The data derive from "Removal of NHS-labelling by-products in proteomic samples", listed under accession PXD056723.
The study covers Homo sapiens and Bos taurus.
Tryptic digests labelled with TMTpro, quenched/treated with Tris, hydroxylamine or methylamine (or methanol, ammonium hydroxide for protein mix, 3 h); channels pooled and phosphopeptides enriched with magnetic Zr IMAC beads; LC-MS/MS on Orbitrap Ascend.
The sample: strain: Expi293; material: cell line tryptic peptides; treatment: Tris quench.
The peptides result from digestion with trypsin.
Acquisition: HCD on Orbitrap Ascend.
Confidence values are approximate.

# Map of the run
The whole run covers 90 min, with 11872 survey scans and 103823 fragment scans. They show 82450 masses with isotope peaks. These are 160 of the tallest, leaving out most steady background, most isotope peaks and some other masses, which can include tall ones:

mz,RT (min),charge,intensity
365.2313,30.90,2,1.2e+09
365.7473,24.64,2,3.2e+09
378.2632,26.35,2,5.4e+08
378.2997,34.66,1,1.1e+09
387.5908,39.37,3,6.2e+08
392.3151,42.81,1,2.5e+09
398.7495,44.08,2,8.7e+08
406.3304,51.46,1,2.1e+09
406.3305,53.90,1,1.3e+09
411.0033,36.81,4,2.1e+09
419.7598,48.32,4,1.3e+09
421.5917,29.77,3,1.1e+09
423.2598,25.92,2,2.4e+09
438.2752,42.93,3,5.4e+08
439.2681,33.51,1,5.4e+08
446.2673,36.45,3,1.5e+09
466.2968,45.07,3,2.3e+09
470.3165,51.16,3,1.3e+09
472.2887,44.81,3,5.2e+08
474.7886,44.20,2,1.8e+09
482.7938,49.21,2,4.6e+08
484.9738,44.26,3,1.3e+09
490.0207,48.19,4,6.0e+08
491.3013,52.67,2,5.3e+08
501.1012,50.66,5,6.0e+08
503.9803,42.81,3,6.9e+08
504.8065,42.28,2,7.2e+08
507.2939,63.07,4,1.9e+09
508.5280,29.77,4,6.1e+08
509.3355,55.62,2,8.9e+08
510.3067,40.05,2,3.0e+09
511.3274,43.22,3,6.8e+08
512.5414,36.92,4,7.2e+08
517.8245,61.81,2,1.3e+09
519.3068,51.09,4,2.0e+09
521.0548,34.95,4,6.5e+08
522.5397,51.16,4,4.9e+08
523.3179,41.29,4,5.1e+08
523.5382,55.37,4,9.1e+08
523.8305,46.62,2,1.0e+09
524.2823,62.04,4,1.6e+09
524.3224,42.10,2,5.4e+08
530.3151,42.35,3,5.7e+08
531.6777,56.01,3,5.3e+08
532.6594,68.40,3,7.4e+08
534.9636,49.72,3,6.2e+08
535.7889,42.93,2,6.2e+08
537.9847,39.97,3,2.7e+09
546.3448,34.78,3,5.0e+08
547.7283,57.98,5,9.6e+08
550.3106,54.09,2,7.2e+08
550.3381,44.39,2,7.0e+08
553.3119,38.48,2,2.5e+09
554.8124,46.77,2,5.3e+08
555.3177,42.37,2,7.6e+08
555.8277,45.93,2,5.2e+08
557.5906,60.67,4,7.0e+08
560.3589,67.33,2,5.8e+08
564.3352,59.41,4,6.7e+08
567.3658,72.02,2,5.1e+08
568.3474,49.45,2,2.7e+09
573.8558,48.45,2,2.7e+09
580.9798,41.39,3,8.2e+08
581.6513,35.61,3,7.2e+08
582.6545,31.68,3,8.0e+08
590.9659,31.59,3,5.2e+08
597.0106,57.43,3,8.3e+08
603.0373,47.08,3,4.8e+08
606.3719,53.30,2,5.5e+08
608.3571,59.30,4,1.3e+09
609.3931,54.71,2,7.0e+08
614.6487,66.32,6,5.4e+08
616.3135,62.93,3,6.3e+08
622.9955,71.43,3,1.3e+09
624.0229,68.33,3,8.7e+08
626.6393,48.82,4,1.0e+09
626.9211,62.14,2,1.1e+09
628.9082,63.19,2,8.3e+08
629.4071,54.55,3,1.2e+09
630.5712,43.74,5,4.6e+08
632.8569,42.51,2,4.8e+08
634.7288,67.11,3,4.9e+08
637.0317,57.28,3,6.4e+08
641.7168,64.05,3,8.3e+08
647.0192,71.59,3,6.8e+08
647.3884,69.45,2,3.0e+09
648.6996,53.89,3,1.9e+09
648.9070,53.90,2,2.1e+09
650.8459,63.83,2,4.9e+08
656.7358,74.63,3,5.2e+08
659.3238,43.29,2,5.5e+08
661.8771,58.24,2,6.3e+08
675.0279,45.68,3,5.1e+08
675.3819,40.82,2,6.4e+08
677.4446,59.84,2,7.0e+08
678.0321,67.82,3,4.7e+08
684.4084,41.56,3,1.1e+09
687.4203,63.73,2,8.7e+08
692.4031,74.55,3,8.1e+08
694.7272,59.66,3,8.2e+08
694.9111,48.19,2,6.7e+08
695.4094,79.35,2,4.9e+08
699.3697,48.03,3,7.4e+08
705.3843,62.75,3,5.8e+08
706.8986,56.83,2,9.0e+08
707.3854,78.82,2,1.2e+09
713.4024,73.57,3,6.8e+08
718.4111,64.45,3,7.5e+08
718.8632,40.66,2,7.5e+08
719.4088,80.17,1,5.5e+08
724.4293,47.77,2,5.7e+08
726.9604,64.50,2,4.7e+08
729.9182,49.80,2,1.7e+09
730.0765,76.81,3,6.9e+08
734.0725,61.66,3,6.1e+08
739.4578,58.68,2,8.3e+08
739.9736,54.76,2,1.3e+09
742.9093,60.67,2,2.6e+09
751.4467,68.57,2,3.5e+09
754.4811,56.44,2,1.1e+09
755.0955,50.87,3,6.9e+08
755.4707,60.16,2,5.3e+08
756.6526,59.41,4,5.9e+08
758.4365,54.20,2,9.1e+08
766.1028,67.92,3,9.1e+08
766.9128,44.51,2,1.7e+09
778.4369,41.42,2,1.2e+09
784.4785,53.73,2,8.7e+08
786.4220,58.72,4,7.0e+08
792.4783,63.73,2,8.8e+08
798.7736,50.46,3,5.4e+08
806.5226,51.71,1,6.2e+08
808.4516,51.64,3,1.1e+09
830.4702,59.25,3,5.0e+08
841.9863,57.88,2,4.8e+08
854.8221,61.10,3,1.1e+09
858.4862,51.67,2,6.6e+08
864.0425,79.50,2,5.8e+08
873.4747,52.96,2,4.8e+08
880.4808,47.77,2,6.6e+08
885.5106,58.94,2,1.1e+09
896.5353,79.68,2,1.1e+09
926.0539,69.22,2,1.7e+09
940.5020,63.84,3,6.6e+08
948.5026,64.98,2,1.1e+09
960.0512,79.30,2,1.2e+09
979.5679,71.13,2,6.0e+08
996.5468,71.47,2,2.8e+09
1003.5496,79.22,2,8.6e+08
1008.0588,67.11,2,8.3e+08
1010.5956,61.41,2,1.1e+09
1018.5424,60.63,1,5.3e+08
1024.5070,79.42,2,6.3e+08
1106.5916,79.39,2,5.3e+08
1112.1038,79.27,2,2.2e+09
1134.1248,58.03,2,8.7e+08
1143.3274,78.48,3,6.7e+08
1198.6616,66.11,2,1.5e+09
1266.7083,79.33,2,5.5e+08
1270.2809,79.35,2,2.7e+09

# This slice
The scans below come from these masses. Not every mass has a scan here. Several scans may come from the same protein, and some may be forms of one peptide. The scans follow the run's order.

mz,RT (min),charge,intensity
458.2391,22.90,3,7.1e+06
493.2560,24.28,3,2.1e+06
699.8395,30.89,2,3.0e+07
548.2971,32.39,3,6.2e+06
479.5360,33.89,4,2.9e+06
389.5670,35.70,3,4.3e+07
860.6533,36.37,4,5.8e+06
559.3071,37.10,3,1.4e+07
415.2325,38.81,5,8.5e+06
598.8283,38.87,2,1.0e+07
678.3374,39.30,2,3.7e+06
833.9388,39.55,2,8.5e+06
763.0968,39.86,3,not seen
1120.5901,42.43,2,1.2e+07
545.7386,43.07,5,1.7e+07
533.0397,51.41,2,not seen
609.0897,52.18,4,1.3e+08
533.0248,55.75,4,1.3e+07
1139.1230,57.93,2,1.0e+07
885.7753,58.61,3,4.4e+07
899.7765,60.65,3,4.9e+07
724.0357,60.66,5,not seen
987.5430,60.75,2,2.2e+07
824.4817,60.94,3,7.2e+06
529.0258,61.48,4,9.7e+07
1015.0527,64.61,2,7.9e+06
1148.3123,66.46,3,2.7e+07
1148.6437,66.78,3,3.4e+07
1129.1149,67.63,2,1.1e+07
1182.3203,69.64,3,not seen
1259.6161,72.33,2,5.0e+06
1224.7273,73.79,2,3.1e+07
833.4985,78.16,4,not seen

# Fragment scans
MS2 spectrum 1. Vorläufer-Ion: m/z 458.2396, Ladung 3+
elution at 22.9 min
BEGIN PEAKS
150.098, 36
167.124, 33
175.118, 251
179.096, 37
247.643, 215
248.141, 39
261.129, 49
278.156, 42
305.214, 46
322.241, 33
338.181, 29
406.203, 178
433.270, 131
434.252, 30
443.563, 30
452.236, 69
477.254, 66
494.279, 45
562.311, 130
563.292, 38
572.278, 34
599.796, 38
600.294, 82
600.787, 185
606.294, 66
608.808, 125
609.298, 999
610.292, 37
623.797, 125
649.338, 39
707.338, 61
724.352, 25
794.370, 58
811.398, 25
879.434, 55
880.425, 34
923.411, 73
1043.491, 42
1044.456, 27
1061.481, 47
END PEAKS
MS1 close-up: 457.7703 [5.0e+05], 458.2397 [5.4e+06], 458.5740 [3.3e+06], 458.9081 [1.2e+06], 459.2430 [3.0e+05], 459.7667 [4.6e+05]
Peptide: (tmtpro)-QESTEYRR (99%)
Assignments: 175.118 -> y1, 247.643 -> y3++, 305.214 -> whole tag, 406.203 -> y6++, 433.270 -> b1, 452.236 -> parent-H2O+++, 477.254 -> y3-NH3, 494.279 -> y3, 562.311 -> b2, 599.796 -> b7++, 606.294 -> y4-NH3, 649.338 -> b3, 707.338 -> y5-NH3, 794.370 -> y6-NH3, 811.398 -> y6, 879.434 -> b5, 923.411 -> y7-NH3

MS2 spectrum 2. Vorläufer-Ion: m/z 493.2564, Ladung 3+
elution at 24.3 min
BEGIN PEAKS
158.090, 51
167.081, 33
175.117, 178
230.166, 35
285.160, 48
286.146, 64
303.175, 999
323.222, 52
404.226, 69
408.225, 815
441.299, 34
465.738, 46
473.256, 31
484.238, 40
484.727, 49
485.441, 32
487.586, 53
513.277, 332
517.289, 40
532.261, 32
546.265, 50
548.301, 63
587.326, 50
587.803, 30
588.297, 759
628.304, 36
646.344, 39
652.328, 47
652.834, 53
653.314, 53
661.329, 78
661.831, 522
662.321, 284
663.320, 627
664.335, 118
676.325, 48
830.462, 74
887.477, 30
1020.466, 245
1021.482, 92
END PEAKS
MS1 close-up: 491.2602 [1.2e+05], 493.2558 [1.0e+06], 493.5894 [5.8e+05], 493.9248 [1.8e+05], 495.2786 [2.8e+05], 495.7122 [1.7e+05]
Peptide: (tmtpro)-GGEDLRQDQR (99%)
Assignments: 158.090 -> y1-NH3, 175.117 -> y1, 286.146 -> y2-NH3, 303.175 -> y2, 408.225 -> y6++, 465.738 -> y7++, 487.586 -> parent-NH3+++, 513.277 -> int DLRQ, 546.265 -> y4, 548.301 -> b3, 588.297 -> b8++, 652.328 -> b9++, 652.834 -> b9++ isotope, 663.320 -> b4

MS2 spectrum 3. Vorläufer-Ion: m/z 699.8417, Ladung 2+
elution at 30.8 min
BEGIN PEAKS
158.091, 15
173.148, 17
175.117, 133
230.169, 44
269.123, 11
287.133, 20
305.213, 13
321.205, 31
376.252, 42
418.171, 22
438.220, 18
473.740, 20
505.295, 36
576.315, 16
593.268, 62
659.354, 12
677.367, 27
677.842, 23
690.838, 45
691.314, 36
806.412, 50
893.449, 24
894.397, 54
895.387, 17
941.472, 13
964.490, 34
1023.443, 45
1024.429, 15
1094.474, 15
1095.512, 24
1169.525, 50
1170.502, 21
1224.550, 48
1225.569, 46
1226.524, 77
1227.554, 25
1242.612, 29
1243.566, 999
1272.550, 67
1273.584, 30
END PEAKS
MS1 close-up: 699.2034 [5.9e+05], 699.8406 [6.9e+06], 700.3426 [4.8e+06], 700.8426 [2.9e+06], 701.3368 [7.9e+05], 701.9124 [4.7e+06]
Peptide: (tmtpro)-AEM(ox)TAAAEER (90%)
Assignments: 158.091 -> y1-NH3, 175.117 -> y1, 287.133 -> y2-NH3, 305.213 -> whole tag, 376.252 -> b1, 505.295 -> b2, 690.838 -> parent-H2O++, 806.412 -> b5-H2O, 894.397 -> y8, 1023.443 -> y9, 1095.512 -> b8, 1224.550 -> b9

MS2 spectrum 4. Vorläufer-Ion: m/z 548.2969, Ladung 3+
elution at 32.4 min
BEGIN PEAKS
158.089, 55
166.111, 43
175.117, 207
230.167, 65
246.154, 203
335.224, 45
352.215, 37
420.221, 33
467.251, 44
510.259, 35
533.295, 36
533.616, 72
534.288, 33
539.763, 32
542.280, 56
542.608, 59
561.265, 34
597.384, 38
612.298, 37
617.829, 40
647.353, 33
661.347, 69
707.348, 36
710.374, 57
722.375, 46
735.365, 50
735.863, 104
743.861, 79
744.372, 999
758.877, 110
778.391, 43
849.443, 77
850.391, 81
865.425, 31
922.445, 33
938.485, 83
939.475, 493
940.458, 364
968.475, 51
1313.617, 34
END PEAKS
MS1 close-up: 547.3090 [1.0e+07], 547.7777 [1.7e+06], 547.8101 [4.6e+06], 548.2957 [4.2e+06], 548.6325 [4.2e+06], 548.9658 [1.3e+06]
Peptide: (tmtpro)-GANRTETVTSFR (99%)
Assignments: 158.089 -> y1-NH3, 175.117 -> y1, 467.251 -> b6++, 510.259 -> y4, 617.829 -> b9++, 661.347 -> b10++, 710.374 -> y6, 922.445 -> y8-H2O, 940.458 -> y8

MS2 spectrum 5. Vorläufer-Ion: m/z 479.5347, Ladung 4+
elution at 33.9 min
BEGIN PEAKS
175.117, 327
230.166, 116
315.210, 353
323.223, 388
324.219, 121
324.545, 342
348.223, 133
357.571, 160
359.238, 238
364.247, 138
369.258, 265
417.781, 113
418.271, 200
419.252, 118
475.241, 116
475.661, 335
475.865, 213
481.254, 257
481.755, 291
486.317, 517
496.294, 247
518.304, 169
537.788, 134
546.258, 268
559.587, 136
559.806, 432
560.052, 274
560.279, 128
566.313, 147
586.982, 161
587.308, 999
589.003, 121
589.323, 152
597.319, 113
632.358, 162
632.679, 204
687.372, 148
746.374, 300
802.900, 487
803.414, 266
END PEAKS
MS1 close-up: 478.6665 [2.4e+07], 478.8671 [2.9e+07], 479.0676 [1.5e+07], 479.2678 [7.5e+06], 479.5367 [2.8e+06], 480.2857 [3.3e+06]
Peptide: (tmtpro)-K(tmtpro)PHVVTVAGENR (98%)
Assignments: 175.117 -> y1, 324.545 -> b3+++, 357.571 -> b4+++, 369.258 -> b1++, 417.781 -> b2++, 486.317 -> b3++, 546.258 -> y5, 746.374 -> y7

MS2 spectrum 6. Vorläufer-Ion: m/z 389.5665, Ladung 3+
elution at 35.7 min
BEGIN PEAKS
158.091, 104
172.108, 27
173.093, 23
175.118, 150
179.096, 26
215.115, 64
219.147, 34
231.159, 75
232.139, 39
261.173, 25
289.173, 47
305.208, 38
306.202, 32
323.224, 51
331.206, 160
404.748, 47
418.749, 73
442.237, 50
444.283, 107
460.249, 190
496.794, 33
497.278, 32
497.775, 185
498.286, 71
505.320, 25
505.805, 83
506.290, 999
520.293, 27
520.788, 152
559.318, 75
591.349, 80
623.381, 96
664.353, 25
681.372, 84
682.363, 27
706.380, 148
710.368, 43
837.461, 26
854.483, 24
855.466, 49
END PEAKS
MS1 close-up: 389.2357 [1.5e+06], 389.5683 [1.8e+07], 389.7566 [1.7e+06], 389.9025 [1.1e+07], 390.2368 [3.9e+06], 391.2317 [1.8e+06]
Peptide: (tmtpro)-RFVEVGR (99%)
Assignments: 158.091 -> y1-NH3, 175.118 -> y1, 215.115 -> y2-NH3, 231.159 -> b1++, 232.139 -> y2, 331.206 -> y3, 418.749 -> b4++, 442.237 -> y4-H2O, 460.249 -> y4, 496.794 -> b6++, 559.318 -> y5, 591.349 -> b2-NH3, 706.380 -> y6

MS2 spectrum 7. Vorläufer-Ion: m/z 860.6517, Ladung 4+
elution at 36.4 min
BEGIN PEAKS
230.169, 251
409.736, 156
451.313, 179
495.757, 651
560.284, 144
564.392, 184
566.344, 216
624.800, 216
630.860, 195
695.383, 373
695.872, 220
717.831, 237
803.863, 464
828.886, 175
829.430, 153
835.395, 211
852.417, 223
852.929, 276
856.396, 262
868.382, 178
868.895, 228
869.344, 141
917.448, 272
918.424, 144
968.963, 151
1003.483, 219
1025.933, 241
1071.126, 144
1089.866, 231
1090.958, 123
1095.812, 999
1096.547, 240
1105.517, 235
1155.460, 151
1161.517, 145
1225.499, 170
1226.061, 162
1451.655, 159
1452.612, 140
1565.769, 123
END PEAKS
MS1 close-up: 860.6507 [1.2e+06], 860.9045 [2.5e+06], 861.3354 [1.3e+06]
Peptide: (tmtpro)-VREEGDEEGEGDEAEDEEQRGPELK(tmtpro) (90%)
Assignments: 409.736 -> b4++, 451.313 -> y1, 495.757 -> b6++, 560.284 -> b7++, 564.392 -> y2, 566.344 -> y7++, 624.800 -> b8++, 630.860 -> y8++, 695.383 -> y9++, 717.831 -> b10++, 803.863 -> b12++, 852.929 -> y12++, 856.396 -> parent-NH3++++, 868.382 -> b13++, 917.448 -> y13++, 1003.483 -> y15++, 1025.933 -> b16++

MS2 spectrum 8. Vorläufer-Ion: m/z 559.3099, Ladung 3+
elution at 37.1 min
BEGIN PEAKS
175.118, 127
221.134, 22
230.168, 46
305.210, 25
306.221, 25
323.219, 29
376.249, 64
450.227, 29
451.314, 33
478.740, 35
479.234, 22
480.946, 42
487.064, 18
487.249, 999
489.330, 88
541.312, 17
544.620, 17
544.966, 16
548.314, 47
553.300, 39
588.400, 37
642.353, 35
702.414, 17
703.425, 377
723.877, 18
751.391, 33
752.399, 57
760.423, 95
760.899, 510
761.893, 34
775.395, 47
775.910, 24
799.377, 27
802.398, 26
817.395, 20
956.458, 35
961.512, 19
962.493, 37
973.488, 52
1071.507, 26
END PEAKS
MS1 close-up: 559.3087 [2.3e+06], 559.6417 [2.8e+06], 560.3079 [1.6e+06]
Peptide: (tmtpro)-ALVDGPC(cam)TQVRR (90%)
Assignments: 175.118 -> y1, 305.210 -> whole tag, 376.249 -> b1, 450.227 -> y7-NH3++, 478.740 -> y8-NH3++, 487.249 -> y8++, 489.330 -> b2, 541.312 -> y4-NH3, 553.300 -> parent-H2O+++, 588.400 -> b3, 703.425 -> b4, 802.398 -> y6-NH3, 956.458 -> y8-NH3, 973.488 -> y8

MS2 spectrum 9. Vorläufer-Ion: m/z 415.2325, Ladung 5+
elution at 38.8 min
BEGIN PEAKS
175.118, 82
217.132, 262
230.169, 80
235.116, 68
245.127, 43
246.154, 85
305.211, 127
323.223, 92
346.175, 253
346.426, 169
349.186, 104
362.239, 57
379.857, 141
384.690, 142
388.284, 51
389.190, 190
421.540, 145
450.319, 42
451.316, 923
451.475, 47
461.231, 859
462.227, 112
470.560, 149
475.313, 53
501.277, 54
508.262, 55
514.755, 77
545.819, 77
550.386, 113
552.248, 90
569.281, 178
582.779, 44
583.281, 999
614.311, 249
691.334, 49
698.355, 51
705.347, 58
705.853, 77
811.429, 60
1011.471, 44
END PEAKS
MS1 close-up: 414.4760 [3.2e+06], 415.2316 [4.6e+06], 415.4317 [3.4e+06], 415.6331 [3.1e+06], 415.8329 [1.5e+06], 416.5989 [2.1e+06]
Peptide: (tmtpro)-GHDEREHPFLVK(tmtpro) (99%)
Assignments: 217.132 -> int PF-CO, 235.116 -> int HP, 245.127 -> int PF, 305.211 -> whole tag, 362.239 -> b1, 389.190 -> b7+++, 421.540 -> b8+++, 451.316 -> y1, 470.560 -> b9+++, 508.262 -> b10+++, 514.755 -> b6++, 550.386 -> y2, 552.248 -> int EREH, 583.281 -> b7++, 614.311 -> b3, 705.347 -> b9++, 705.853 -> b9++ isotope, 811.429 -> b11++, 1011.471 -> b6-NH3

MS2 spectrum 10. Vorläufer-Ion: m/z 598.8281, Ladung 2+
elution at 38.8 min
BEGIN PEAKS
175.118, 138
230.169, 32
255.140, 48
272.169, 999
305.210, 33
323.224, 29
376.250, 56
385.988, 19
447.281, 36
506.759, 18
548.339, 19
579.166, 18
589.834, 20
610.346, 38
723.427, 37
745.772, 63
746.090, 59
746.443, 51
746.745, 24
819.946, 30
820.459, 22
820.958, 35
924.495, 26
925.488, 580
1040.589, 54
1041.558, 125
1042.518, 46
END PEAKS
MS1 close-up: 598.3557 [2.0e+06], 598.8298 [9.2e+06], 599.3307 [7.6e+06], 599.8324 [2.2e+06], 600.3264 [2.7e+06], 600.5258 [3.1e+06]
Peptide: (tmtpro)-AAYLSDPR (99%)
Assignments: 175.118 -> y1, 255.140 -> y2-NH3, 272.169 -> y2, 305.210 -> whole tag, 376.250 -> b1, 447.281 -> b2, 610.346 -> b3, 723.427 -> b4, 925.488 -> b6

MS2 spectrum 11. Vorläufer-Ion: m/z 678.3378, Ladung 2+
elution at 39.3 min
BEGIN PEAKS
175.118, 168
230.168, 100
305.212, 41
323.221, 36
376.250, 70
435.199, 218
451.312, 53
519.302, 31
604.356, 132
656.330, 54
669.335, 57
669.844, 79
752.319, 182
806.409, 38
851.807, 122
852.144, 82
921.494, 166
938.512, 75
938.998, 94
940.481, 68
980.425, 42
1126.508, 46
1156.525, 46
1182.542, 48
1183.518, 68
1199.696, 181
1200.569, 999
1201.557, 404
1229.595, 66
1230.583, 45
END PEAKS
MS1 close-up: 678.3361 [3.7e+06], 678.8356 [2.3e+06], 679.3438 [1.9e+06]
Peptide: (tmtpro)-ALDTTDMER (99%)
Assignments: 175.118 -> y1, 305.212 -> whole tag, 376.250 -> b1, 435.199 -> y3, 604.356 -> b3, 669.335 -> parent-H2O++, 752.319 -> y6, 921.494 -> b6, 980.425 -> y8

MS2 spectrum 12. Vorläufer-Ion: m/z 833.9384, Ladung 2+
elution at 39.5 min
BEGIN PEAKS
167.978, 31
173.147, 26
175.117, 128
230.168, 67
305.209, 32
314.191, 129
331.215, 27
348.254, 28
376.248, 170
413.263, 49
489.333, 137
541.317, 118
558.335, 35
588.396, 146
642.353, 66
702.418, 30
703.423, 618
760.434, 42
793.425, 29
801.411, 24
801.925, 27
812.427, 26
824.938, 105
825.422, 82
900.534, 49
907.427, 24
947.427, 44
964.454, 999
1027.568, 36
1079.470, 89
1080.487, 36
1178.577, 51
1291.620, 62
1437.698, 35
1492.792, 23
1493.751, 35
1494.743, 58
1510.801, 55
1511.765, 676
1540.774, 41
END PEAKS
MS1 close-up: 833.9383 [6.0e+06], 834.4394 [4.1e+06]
Against scan 8, this peptide measures about 9.05 Da lighter. Recurring here: that scan's b1, b2, b3, b4 and y1. Shifted by that mass: that scan's y8 to 964.454.
Peptide: (tmtpro)-ALVDGPC(triox)TQVRR (85%)
Assignments: 175.117 -> y1, 305.209 -> whole tag, 314.191 -> y2-NH3, 331.215 -> y2, 348.254 -> a1, 376.248 -> b1, 413.263 -> y3-NH3, 489.333 -> b2, 541.317 -> y4-NH3, 558.335 -> y4, 588.396 -> b3, 642.353 -> y5-NH3, 703.423 -> b4, 760.434 -> b5, 824.938 -> parent-H2O++, 825.422 -> parent-NH3++, 907.427 -> y7, 947.427 -> y8-NH3, 964.454 -> y8, 1079.470 -> y9, 1178.577 -> y10, 1291.620 -> y11, 1492.792 -> b11

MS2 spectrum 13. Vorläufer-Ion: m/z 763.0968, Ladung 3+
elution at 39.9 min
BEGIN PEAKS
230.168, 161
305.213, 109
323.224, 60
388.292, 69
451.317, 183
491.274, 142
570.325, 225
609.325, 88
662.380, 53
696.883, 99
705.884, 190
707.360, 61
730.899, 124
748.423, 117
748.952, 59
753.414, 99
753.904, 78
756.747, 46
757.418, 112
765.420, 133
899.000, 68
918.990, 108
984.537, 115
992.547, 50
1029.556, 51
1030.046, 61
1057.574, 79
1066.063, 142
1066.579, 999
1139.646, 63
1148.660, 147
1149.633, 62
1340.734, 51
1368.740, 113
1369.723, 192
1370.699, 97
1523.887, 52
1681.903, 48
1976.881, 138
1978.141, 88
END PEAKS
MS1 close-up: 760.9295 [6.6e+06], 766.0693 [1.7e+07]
Peptide: (tmtpro)-ADSEK(tmtpro)PSSIPTDK(tmtpro) (99%)
Assignments: 305.213 -> whole tag, 451.317 -> y1, 491.274 -> b2, 570.325 -> b5++, 662.380 -> b7++, 696.883 -> b8-H2O++, 705.884 -> b8++, 707.360 -> b4, 753.414 -> b9-H2O++, 753.904 -> b9-NH3++, 757.418 -> parent-NH3+++, 899.000 -> y11++, 918.990 -> b12++, 1139.646 -> b5, 1148.660 -> y8

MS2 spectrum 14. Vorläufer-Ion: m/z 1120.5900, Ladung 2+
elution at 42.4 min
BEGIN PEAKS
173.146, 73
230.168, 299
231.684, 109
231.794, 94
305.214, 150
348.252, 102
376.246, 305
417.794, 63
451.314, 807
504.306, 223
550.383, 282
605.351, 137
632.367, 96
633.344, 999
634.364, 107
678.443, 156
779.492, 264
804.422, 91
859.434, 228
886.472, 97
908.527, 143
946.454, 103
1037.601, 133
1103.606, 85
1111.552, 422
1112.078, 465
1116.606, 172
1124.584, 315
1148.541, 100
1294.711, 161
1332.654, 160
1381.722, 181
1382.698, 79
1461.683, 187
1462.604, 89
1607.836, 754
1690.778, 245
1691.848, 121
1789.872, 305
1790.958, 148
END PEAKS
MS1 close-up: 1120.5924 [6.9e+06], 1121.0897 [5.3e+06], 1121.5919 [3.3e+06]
Peptide: (tmtpro)-AQEPESGLSEETQVK(tmtpro) (99%)
Assignments: 305.214 -> whole tag, 348.252 -> a1, 376.246 -> b1, 451.314 -> y1, 504.306 -> b2, 550.383 -> y2, 605.351 -> a3, 633.344 -> b3, 678.443 -> y3, 779.492 -> y4, 804.422 -> y12++, 859.434 -> b5, 908.527 -> y5, 946.454 -> b6, 1112.078 -> parent-NH3++, 1116.606 -> b8, 1124.584 -> y7, 1294.711 -> y9, 1332.654 -> b10, 1381.722 -> y10, 1461.683 -> b11, 1607.836 -> y12, 1690.778 -> b13, 1789.872 -> b14

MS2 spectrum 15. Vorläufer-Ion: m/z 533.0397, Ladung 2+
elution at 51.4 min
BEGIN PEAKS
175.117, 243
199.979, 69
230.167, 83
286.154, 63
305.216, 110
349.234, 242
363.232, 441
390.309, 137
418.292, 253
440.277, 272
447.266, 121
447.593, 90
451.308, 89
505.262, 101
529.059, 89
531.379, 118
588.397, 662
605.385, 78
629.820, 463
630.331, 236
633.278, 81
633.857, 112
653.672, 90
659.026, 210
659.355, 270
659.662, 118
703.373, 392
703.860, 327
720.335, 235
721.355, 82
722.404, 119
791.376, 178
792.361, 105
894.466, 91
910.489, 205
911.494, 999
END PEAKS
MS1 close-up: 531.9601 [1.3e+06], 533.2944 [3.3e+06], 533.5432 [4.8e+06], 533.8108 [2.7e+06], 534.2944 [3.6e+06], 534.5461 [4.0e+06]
Peptide: unassigned

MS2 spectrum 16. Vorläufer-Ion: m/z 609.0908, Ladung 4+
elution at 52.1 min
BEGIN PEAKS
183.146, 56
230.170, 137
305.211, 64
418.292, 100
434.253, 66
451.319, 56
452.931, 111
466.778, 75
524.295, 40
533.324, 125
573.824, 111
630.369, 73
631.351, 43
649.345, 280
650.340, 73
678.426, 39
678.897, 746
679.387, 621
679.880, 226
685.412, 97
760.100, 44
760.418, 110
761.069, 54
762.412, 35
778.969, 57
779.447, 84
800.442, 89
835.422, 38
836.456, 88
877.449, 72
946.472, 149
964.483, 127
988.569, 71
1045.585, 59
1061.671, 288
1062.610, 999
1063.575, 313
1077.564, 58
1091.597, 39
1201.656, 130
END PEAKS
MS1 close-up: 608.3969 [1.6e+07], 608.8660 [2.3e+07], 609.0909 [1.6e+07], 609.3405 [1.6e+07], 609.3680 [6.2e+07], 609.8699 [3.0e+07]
Peptide: (tmtpro)-ETNLDSLPLVDTHSK(tmtpro)R (99%)
Assignments: 305.211 -> whole tag, 434.253 -> b1, 452.931 -> y9+++, 466.778 -> y5++, 524.295 -> y6++, 573.824 -> y7++, 630.369 -> y8++, 649.345 -> b3, 678.897 -> y9++, 762.412 -> b4, 836.456 -> y12++, 877.449 -> b5, 946.472 -> b6-H2O, 964.483 -> b6, 1077.564 -> b7

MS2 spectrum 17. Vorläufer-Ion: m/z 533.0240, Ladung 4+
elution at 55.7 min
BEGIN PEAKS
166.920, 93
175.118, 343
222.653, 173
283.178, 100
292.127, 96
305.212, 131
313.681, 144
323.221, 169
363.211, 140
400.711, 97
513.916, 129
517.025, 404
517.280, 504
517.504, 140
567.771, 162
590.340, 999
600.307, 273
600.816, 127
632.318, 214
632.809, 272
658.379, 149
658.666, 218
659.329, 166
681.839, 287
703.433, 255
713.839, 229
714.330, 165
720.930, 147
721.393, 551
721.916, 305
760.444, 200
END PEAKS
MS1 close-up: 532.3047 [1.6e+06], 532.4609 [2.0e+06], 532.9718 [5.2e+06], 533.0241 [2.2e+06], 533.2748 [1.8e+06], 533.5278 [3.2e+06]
Peptide: (tmtpro)-LGDLYEEEM(ox)RELRR (90%)
Assignments: 175.118 -> y1, 222.653 -> y3++, 305.212 -> whole tag, 513.916 -> y11+++, 517.025 -> parent-CH4SO++++, 517.280 -> parent-CH4SO++++ isotope, 590.340 -> b3, 600.307 -> y9-CH4SO++, 632.318 -> y9++, 681.839 -> y10-CH4SO++, 703.433 -> b4, 713.839 -> y10++

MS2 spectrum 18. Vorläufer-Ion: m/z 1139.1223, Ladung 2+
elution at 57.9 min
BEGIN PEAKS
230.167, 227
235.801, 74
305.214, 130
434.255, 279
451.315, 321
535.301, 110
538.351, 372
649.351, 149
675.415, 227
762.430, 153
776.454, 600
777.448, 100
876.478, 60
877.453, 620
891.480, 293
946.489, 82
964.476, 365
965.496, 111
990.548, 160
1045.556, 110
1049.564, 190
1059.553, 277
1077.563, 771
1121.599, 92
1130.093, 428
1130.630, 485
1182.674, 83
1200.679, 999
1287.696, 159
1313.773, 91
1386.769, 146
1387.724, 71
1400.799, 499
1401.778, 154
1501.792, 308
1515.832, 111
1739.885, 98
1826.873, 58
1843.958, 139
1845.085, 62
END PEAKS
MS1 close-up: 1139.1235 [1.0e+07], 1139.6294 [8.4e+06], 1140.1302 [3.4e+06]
Against scan 16, the neutral mass is about 156.10 Da lighter. Shared peaks include that scan's b1, b3, b5, b6 and b7.
Peptide: (tmtpro)-ETNLDSLPLVDTHSK(tmtpro) (99%)
Assignments: 305.214 -> whole tag, 434.255 -> b1, 451.315 -> y1, 535.301 -> b2, 538.351 -> y2, 649.351 -> b3, 675.415 -> y3, 762.430 -> b4, 776.454 -> y4, 877.453 -> b5, 891.480 -> y5, 946.489 -> b6-H2O, 964.476 -> b6, 990.548 -> y6, 1059.553 -> b7-H2O, 1077.563 -> b7, 1130.630 -> parent-NH3++, 1182.674 -> y8-H2O, 1200.679 -> y8, 1287.696 -> b9, 1313.773 -> y9, 1386.769 -> b10, 1400.799 -> y10, 1501.792 -> b11, 1515.832 -> y11, 1739.885 -> b13

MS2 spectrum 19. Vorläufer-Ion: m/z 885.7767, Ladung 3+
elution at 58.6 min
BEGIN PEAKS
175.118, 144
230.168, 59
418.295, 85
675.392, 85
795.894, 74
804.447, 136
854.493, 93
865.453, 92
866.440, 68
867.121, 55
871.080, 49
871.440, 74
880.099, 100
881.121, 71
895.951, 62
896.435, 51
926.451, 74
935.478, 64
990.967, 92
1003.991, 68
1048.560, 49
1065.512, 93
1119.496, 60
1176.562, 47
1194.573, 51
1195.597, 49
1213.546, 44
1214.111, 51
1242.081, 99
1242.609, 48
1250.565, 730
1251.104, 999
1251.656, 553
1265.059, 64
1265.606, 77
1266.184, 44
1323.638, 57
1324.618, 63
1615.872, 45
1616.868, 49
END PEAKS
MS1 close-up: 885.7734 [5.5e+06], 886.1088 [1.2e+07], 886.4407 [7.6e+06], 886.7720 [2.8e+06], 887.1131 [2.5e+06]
Peptide: (tmtpro)-LQEEMLQREEAENTLQSFR (99%)
Assignments: 175.118 -> y1, 418.295 -> b1, 675.392 -> b3, 795.894 -> b10++, 804.447 -> b4, 865.453 -> y7, 880.099 -> parent-NH3+++, 895.951 -> b12++, 926.451 -> y15++, 935.478 -> b5, 990.967 -> y16++, 1048.560 -> b6, 1065.512 -> y9, 1176.562 -> y10-H2O, 1194.573 -> y10, 1323.638 -> y11

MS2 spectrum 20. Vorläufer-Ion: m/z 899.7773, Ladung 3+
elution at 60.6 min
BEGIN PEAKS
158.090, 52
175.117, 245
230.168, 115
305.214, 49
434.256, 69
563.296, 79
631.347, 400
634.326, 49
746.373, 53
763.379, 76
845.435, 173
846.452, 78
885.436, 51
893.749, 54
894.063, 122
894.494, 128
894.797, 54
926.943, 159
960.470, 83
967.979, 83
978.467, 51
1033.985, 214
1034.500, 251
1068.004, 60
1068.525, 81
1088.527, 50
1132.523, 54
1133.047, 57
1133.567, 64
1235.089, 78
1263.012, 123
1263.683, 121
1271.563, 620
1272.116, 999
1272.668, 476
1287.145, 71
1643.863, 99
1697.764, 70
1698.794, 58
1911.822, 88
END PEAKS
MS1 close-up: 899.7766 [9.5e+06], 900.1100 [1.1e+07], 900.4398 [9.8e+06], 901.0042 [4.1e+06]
Peptide: (tmtpro)-EEAENTLQSFRQDVDNASLAR (99%)
Assignments: 158.090 -> y1-NH3, 175.117 -> y1, 305.214 -> whole tag, 434.256 -> b1, 563.296 -> b2, 631.347 -> y6, 634.326 -> b3, 746.373 -> y7, 763.379 -> b4, 845.435 -> y8, 926.943 -> b13++, 960.470 -> y9, 967.979 -> y17++, 978.467 -> b6, 1033.985 -> b15++, 1068.004 -> y19++, 1088.527 -> y10, 1132.523 -> y20++

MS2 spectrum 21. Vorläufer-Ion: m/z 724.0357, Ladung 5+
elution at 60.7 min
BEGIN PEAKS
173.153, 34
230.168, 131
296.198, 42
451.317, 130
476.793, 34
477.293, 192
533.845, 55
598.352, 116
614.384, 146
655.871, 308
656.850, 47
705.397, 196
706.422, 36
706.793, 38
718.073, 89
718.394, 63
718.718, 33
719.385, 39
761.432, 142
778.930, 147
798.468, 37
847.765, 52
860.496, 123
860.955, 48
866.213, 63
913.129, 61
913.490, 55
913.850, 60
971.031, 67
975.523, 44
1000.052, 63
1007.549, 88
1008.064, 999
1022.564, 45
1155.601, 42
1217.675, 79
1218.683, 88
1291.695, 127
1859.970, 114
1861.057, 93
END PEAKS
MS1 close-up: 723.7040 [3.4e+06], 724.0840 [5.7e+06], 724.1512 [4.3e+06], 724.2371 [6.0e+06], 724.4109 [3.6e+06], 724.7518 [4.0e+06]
Peptide: no peptide assigned

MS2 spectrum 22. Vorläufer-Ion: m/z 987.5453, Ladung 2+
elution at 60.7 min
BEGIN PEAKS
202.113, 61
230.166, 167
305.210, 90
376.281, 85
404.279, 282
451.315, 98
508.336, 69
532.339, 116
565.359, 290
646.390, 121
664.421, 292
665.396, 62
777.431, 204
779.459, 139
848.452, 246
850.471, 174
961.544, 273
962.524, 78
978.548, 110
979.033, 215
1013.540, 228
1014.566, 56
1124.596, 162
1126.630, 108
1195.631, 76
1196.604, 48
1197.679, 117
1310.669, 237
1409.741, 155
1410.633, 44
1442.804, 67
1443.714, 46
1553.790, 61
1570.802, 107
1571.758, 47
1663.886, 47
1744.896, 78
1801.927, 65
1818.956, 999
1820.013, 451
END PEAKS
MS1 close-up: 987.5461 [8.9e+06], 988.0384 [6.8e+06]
Peptide: (tmtpro)-VQNMALYADVGGK(tmtpro) (99%)
Assignments: 305.210 -> whole tag, 376.281 -> a1, 404.279 -> b1, 451.315 -> y1, 508.336 -> y2, 532.339 -> b2, 565.359 -> y3, 646.390 -> b3, 664.421 -> y4, 777.431 -> b4, 779.459 -> y5, 848.452 -> b5, 850.471 -> y6, 961.544 -> b6, 978.548 -> parent-H2O++, 979.033 -> parent-NH3++, 1013.540 -> y7, 1124.596 -> b7, 1126.630 -> y8, 1195.631 -> b8, 1197.679 -> y9, 1310.669 -> b9, 1409.741 -> b10, 1553.790 -> y12-NH3, 1570.802 -> y12

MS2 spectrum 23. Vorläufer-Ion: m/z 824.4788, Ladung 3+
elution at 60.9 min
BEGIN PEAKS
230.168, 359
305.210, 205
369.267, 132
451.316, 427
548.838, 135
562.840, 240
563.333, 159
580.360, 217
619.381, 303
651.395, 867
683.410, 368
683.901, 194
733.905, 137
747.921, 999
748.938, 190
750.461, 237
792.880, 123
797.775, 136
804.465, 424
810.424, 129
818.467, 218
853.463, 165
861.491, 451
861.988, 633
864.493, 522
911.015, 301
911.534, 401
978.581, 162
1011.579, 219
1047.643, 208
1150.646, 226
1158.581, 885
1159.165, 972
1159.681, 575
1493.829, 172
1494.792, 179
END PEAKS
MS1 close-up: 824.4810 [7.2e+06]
Peptide: (tmtpro)-K(tmtpro)GGSWIQEINVAEK(tmtpro) (99%)
Assignments: 305.210 -> whole tag, 369.267 -> b1++, 451.316 -> y1, 562.840 -> b5++, 563.333 -> y2-NH3, 580.360 -> y2, 619.381 -> b6++, 651.395 -> y3, 683.410 -> b7++, 747.921 -> b8++, 750.461 -> y4, 804.465 -> b9++, 818.467 -> parent-H2O+++, 861.491 -> b10++, 861.988 -> b10++ isotope, 864.493 -> y5, 911.015 -> b11++

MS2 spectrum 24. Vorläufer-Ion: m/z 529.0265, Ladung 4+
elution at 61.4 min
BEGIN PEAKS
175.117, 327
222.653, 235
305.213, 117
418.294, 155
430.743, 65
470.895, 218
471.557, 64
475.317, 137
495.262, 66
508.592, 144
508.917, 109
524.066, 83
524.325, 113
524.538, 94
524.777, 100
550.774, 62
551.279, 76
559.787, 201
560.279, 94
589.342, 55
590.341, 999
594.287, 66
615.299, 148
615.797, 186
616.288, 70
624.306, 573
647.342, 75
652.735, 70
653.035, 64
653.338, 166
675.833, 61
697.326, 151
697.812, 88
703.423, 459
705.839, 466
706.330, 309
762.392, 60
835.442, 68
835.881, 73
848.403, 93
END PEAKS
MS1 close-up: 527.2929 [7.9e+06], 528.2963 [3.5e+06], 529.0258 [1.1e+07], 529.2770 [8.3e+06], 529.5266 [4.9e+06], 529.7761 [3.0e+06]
Relative to scan 17, this peptide measures about 15.99 Da lighter. Recurring here: that scan's b3, b4, y1 and y3++. Shifted by that mass, divided by the ion's charge: that scan's y10++ to 705.839, y11+++ to 508.592.
Peptide: (tmtpro)-LGDLYEEEMRELRR (99%)
Assignments: 175.117 -> y1, 222.653 -> y3++, 305.213 -> whole tag, 418.294 -> b1, 430.743 -> y6++, 470.895 -> y10+++, 475.317 -> b2, 495.262 -> y7++, 508.592 -> y11+++, 524.777 -> parent-NH3++++, 550.774 -> y8-H2O++, 551.279 -> y8-NH3++, 559.787 -> y8++, 590.341 -> b3, 615.299 -> y9-H2O++, 615.797 -> y9-NH3++, 624.306 -> y9++, 697.326 -> y10-NH3++, 703.423 -> b4, 705.839 -> y10++, 848.403 -> y13++

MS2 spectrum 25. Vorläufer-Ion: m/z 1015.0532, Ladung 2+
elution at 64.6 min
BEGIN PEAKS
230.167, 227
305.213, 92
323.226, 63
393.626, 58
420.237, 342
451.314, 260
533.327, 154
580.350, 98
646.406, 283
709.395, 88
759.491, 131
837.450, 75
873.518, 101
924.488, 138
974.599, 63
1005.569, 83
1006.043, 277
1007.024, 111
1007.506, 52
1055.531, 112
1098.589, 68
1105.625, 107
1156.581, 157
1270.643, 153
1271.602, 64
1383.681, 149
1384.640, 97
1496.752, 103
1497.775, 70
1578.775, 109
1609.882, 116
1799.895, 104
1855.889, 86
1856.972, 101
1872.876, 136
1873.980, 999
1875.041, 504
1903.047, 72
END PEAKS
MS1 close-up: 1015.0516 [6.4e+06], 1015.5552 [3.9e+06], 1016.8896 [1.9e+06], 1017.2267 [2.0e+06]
Peptide: (tmtpro)-DLLLNTMSQEEK(tmtpro) (99%)
Assignments: 305.213 -> whole tag, 420.237 -> b1, 451.314 -> y1, 533.327 -> b2, 646.406 -> b3, 709.395 -> y3, 759.491 -> b4, 837.450 -> y4, 924.488 -> y5, 974.599 -> b6, 1006.043 -> parent-H2O++, 1055.531 -> y6, 1105.625 -> b7, 1156.581 -> y7, 1270.643 -> y8, 1578.775 -> b11, 1609.882 -> y11

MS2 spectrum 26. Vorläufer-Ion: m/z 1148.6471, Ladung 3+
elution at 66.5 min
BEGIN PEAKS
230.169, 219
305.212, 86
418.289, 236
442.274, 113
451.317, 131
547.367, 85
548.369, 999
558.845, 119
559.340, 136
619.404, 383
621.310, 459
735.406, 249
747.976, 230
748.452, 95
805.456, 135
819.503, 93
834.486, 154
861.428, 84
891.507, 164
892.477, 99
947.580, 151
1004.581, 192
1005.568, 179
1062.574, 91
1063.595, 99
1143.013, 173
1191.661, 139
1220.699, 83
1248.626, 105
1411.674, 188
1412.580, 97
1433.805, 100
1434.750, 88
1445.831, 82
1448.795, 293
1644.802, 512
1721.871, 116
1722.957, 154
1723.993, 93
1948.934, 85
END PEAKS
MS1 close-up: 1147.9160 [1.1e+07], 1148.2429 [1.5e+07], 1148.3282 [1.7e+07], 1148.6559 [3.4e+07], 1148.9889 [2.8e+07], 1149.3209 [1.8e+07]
Peptide: (tmtpro)-ISTEVGITNVDLSTVDK(tmtpro)DQSIAPK(tmtpro) at M+1 (60%) or (tmtpro)-ISTEVGITN(deam)VDLSTVDK(tmtpro)DQSIAPK(tmtpro) (20%)
Assignments under the best match: 305.212 -> whole tag, 451.317 -> y1, 548.369 -> y2, 619.404 -> y3, 748.452 -> int TVDK(tmtpro), 834.486 -> b5, 891.507 -> b6, 947.580 -> y6, 1004.581 -> b7

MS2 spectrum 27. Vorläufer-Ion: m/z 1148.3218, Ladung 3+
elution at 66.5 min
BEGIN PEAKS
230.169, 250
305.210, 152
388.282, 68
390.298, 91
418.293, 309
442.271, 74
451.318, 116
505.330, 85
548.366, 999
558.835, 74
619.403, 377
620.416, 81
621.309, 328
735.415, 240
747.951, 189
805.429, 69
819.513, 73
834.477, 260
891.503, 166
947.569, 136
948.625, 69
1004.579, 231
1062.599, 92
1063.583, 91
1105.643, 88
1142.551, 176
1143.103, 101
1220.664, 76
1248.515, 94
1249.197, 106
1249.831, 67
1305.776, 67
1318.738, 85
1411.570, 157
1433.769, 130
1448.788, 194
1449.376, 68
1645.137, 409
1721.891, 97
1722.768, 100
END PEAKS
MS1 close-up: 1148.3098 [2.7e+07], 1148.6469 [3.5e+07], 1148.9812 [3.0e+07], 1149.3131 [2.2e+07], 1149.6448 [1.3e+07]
Peptide: (tmtpro)-ISTEVGITNVDLSTVDK(tmtpro)DQSIAPK(tmtpro) (90%)
Assignments: 305.210 -> whole tag, 390.298 -> a1, 418.293 -> b1, 451.318 -> y1, 505.330 -> b2, 548.366 -> y2, 619.403 -> y3, 735.415 -> b4, 747.951 -> y8++, 819.513 -> y5, 834.477 -> b5, 891.503 -> b6, 947.569 -> y6, 1004.579 -> b7, 1062.599 -> y7, 1105.643 -> b8, 1318.738 -> b10, 1433.769 -> b11

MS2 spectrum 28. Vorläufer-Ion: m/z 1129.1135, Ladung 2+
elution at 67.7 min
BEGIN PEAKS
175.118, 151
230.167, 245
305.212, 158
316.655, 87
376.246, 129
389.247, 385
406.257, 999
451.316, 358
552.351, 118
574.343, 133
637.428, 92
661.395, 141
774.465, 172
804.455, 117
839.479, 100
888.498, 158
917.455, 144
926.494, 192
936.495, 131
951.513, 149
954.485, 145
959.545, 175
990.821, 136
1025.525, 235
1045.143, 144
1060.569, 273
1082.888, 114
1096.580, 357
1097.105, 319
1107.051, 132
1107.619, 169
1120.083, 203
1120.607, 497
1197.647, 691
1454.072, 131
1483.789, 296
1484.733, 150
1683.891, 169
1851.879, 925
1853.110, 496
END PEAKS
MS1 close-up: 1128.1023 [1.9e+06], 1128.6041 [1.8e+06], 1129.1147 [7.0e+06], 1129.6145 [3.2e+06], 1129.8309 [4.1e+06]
Peptide: (tmtpro)-TPASINATPANINLADLTR (99%)
Assignments: 175.118 -> y1, 305.212 -> whole tag, 389.247 -> y3, 406.257 -> b1, 574.343 -> b3, 661.395 -> b4, 774.465 -> b5, 888.498 -> b6, 926.494 -> y18++, 959.545 -> b7, 1060.569 -> b8, 1120.607 -> parent-NH3++, 1197.647 -> y11, 1483.789 -> y14, 1683.891 -> y16

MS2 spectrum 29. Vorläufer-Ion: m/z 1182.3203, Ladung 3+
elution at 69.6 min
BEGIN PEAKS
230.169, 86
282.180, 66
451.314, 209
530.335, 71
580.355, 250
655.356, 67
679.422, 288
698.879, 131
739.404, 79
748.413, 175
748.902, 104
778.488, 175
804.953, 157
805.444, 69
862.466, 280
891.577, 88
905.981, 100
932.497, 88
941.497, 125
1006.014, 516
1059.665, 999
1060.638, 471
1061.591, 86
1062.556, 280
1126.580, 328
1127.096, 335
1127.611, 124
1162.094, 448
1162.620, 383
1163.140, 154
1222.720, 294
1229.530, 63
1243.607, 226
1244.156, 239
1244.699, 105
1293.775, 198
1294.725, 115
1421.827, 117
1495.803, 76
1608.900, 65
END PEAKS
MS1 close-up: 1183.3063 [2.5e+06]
Peptide: (tmtpro)-K(tmtpro)EEENASVIDSAELQAYPALVVEK(tmtpro) (99%)
Assignments: 282.180 -> int PAL, 451.314 -> y1, 530.335 -> y7++, 580.355 -> y2, 655.356 -> b6++, 679.422 -> y3, 698.879 -> b7++, 739.404 -> b8-H2O++, 748.413 -> b8++, 778.488 -> y4, 804.953 -> b9++, 862.466 -> b10++, 891.577 -> y5, 905.981 -> b11++, 932.497 -> b12-H2O++, 941.497 -> b12++, 1006.014 -> b13++, 1059.665 -> y7, 1062.556 -> b14++, 1126.580 -> b15++, 1162.094 -> b16++, 1222.720 -> y8, 1293.775 -> y9, 1421.827 -> y10, 1495.803 -> b8, 1608.900 -> b9

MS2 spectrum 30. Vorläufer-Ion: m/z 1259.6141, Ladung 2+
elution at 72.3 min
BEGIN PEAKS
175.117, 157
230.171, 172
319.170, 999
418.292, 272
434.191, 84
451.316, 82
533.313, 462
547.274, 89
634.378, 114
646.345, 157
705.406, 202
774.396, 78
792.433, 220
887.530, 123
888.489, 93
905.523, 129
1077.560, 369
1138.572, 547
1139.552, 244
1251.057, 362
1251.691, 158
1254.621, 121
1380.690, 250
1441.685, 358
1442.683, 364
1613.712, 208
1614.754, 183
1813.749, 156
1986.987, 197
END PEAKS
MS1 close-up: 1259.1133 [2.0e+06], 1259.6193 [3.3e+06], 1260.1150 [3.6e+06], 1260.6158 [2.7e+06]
Peptide: (tmtpro)-IDTASLGDSTDSYIEVLDGSR (99%)
Assignments: 175.117 -> y1, 319.170 -> y3, 418.292 -> b1, 434.191 -> y4, 533.313 -> b2, 547.274 -> y5, 634.378 -> b3, 646.345 -> y6, 705.406 -> b4, 792.433 -> b5, 887.530 -> b6-H2O, 888.489 -> y8, 905.523 -> b6, 1077.560 -> b8, 1138.572 -> y10, 1380.690 -> b11, 1441.685 -> y13, 1442.683 -> y13 isotope, 1613.712 -> y15

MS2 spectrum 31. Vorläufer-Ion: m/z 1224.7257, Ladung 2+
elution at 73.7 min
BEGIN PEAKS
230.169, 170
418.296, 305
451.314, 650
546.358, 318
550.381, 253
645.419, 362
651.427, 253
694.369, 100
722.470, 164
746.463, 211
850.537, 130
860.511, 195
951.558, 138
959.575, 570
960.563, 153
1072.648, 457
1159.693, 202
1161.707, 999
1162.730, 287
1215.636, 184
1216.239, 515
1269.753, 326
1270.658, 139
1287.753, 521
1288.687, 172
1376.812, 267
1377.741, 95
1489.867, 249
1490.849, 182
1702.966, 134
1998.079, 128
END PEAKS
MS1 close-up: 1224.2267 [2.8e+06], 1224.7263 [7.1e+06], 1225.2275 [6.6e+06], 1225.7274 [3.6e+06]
Peptide: (tmtpro)-LQVTNVLSQPLTQATVK(tmtpro) (99%)
Assignments: 418.296 -> b1, 451.314 -> y1, 546.358 -> b2, 550.381 -> y2, 645.419 -> b3, 651.427 -> y3, 722.470 -> y4, 746.463 -> b4, 850.537 -> y5, 860.511 -> b5, 951.558 -> y6, 959.575 -> b6, 1072.648 -> b7, 1159.693 -> b8, 1161.707 -> y8, 1216.239 -> parent-NH3++, 1269.753 -> b9-H2O, 1287.753 -> b9, 1376.812 -> y10, 1489.867 -> y11, 1702.966 -> y13

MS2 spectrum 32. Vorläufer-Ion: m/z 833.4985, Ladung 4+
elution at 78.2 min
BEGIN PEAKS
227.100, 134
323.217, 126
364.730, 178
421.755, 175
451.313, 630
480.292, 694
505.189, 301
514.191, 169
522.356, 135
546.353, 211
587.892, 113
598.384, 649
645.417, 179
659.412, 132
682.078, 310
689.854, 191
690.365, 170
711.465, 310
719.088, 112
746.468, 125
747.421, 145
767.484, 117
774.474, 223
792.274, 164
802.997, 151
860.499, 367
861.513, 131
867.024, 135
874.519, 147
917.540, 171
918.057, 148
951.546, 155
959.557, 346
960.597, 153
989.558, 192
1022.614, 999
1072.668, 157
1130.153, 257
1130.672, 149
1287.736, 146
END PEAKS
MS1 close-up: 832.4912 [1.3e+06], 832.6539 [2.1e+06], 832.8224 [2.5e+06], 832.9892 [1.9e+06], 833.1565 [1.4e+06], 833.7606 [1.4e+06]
Relative to scan 31, this peptide measures about 882.53 Da heavier. The peaks in common include that scan's b2, b3, b4, b5, b6, b7, b9 and y1.
Peptide: (tmtpro)-LQVTNVLSQPLTQATVK(tmtpro)LEHAK(tmtpro) (99%)
Assignments: 451.313 -> y1, 522.356 -> y2, 546.353 -> b2, 645.417 -> b3, 659.412 -> y3, 682.078 -> y13+++, 746.468 -> b4, 767.484 -> y8++, 802.997 -> y9++, 860.499 -> b5, 867.024 -> y10++, 917.540 -> y11++, 959.557 -> b6, 1022.614 -> y13++, 1072.668 -> b7, 1130.153 -> y15++, 1287.736 -> b9

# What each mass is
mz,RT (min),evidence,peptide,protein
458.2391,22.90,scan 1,(tmtpro)-QESTEYRR,VIM
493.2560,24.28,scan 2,(tmtpro)-GGEDLRQDQR,PRKDC
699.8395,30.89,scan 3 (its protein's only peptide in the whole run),(tmtpro)-AEM(ox)TAAAEER,CEP290 (rests on one peptide)
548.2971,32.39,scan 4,(tmtpro)-GANRTETVTSFR,PRKDC
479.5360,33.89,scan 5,(tmtpro)-K(tmtpro)PHVVTVAGENR,SUPT6H
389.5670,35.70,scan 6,(tmtpro)-RFVEVGR,RPL14
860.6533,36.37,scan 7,(tmtpro)-VREEGDEEGEGDEAEDEEQRGPELK(tmtpro),SUPT6H
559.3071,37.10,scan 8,(tmtpro)-ALVDGPC(cam)TQVRR,RPL14
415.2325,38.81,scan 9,(tmtpro)-GHDEREHPFLVK(tmtpro),PRKDC
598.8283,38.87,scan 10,(tmtpro)-AAYLSDPR,PRKDC
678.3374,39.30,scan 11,(tmtpro)-ALDTTDMER,SUPT6H
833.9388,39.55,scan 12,(tmtpro)-ALVDGPC(triox)TQVRR,RPL14
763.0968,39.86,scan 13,(tmtpro)-ADSEK(tmtpro)PSSIPTDK(tmtpro),PLOD2
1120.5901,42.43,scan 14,(tmtpro)-AQEPESGLSEETQVK(tmtpro),PRKDC
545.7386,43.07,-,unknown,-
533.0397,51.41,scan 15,unknown,-
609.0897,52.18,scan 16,(tmtpro)-ETNLDSLPLVDTHSK(tmtpro)R,VIM
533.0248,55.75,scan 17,(tmtpro)-LGDLYEEEM(ox)RELRR,VIM
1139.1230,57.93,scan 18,(tmtpro)-ETNLDSLPLVDTHSK(tmtpro),VIM
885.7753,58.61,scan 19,(tmtpro)-LQEEMLQREEAENTLQSFR,VIM
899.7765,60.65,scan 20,(tmtpro)-EEAENTLQSFRQDVDNASLAR,VIM
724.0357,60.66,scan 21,unknown,-
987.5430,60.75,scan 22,(tmtpro)-VQNMALYADVGGK(tmtpro),SSR4
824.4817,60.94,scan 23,(tmtpro)-K(tmtpro)GGSWIQEINVAEK(tmtpro),PRKDC
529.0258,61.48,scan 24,(tmtpro)-LGDLYEEEMRELRR,VIM
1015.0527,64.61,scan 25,(tmtpro)-DLLLNTMSQEEK(tmtpro),PRKDC
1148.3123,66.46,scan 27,(tmtpro)-ISTEVGITNVDLSTVDK(tmtpro)DQSIAPK(tmtpro),RPN2
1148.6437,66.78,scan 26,(tmtpro)-ISTEVGITNVDLSTVDK(tmtpro)DQSIAPK(tmtpro) at M+1 (modification uncertain),RPN2
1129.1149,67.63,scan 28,(tmtpro)-TPASINATPANINLADLTR,SUPT6H
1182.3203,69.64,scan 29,(tmtpro)-K(tmtpro)EEENASVIDSAELQAYPALVVEK(tmtpro),PRKDC
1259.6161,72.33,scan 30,(tmtpro)-IDTASLGDSTDSYIEVLDGSR,SUPT6H
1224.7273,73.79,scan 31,(tmtpro)-LQVTNVLSQPLTQATVK(tmtpro),RPN2
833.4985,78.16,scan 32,(tmtpro)-LQVTNVLSQPLTQATVK(tmtpro)LEHAK(tmtpro),RPN2

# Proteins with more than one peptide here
- Scans 1, 16, 17, 18, 19, 20 and 24: 6 peptides of Vimentin (VIM, P08670). These scans cover residues 146-159, 189-217, 314-321 and 425-440 of its 466 residues.
- Scans 2, 4, 9, 10, 14, 23, 25 and 29: 8 peptides of DNA-dependent protein kinase catalytic subunit (PRKDC, P78527). These scans cover residues 3426-3449, 3742-3763, 3814-3833, 3861-3872, 4023-4036 and 4091-4105 of its 4128 residues.
- Scans 5, 7, 11, 28 and 30: 5 peptides of Transcription elongation factor SPT6 (SUPT6H, Q7KZ85). These scans cover residues 442-450, 492-516, 844-855, 1037-1057 and 1532-1550 of its 1726 residues.
- Scans 6, 8 and 12: 2 peptides of Large ribosomal subunit protein eL14 (RPL14, P50914). These scans cover residues 5-11 and 36-47 of its 215 residues.
- Scans 26, 27, 31 and 32: 3 peptides of Dolichyl-diphosphooligosaccharide--protein glycosyltransferase subunit 2 (RPN2, P04844). These scans cover residues 290-311 and 369-392 of its 631 residues.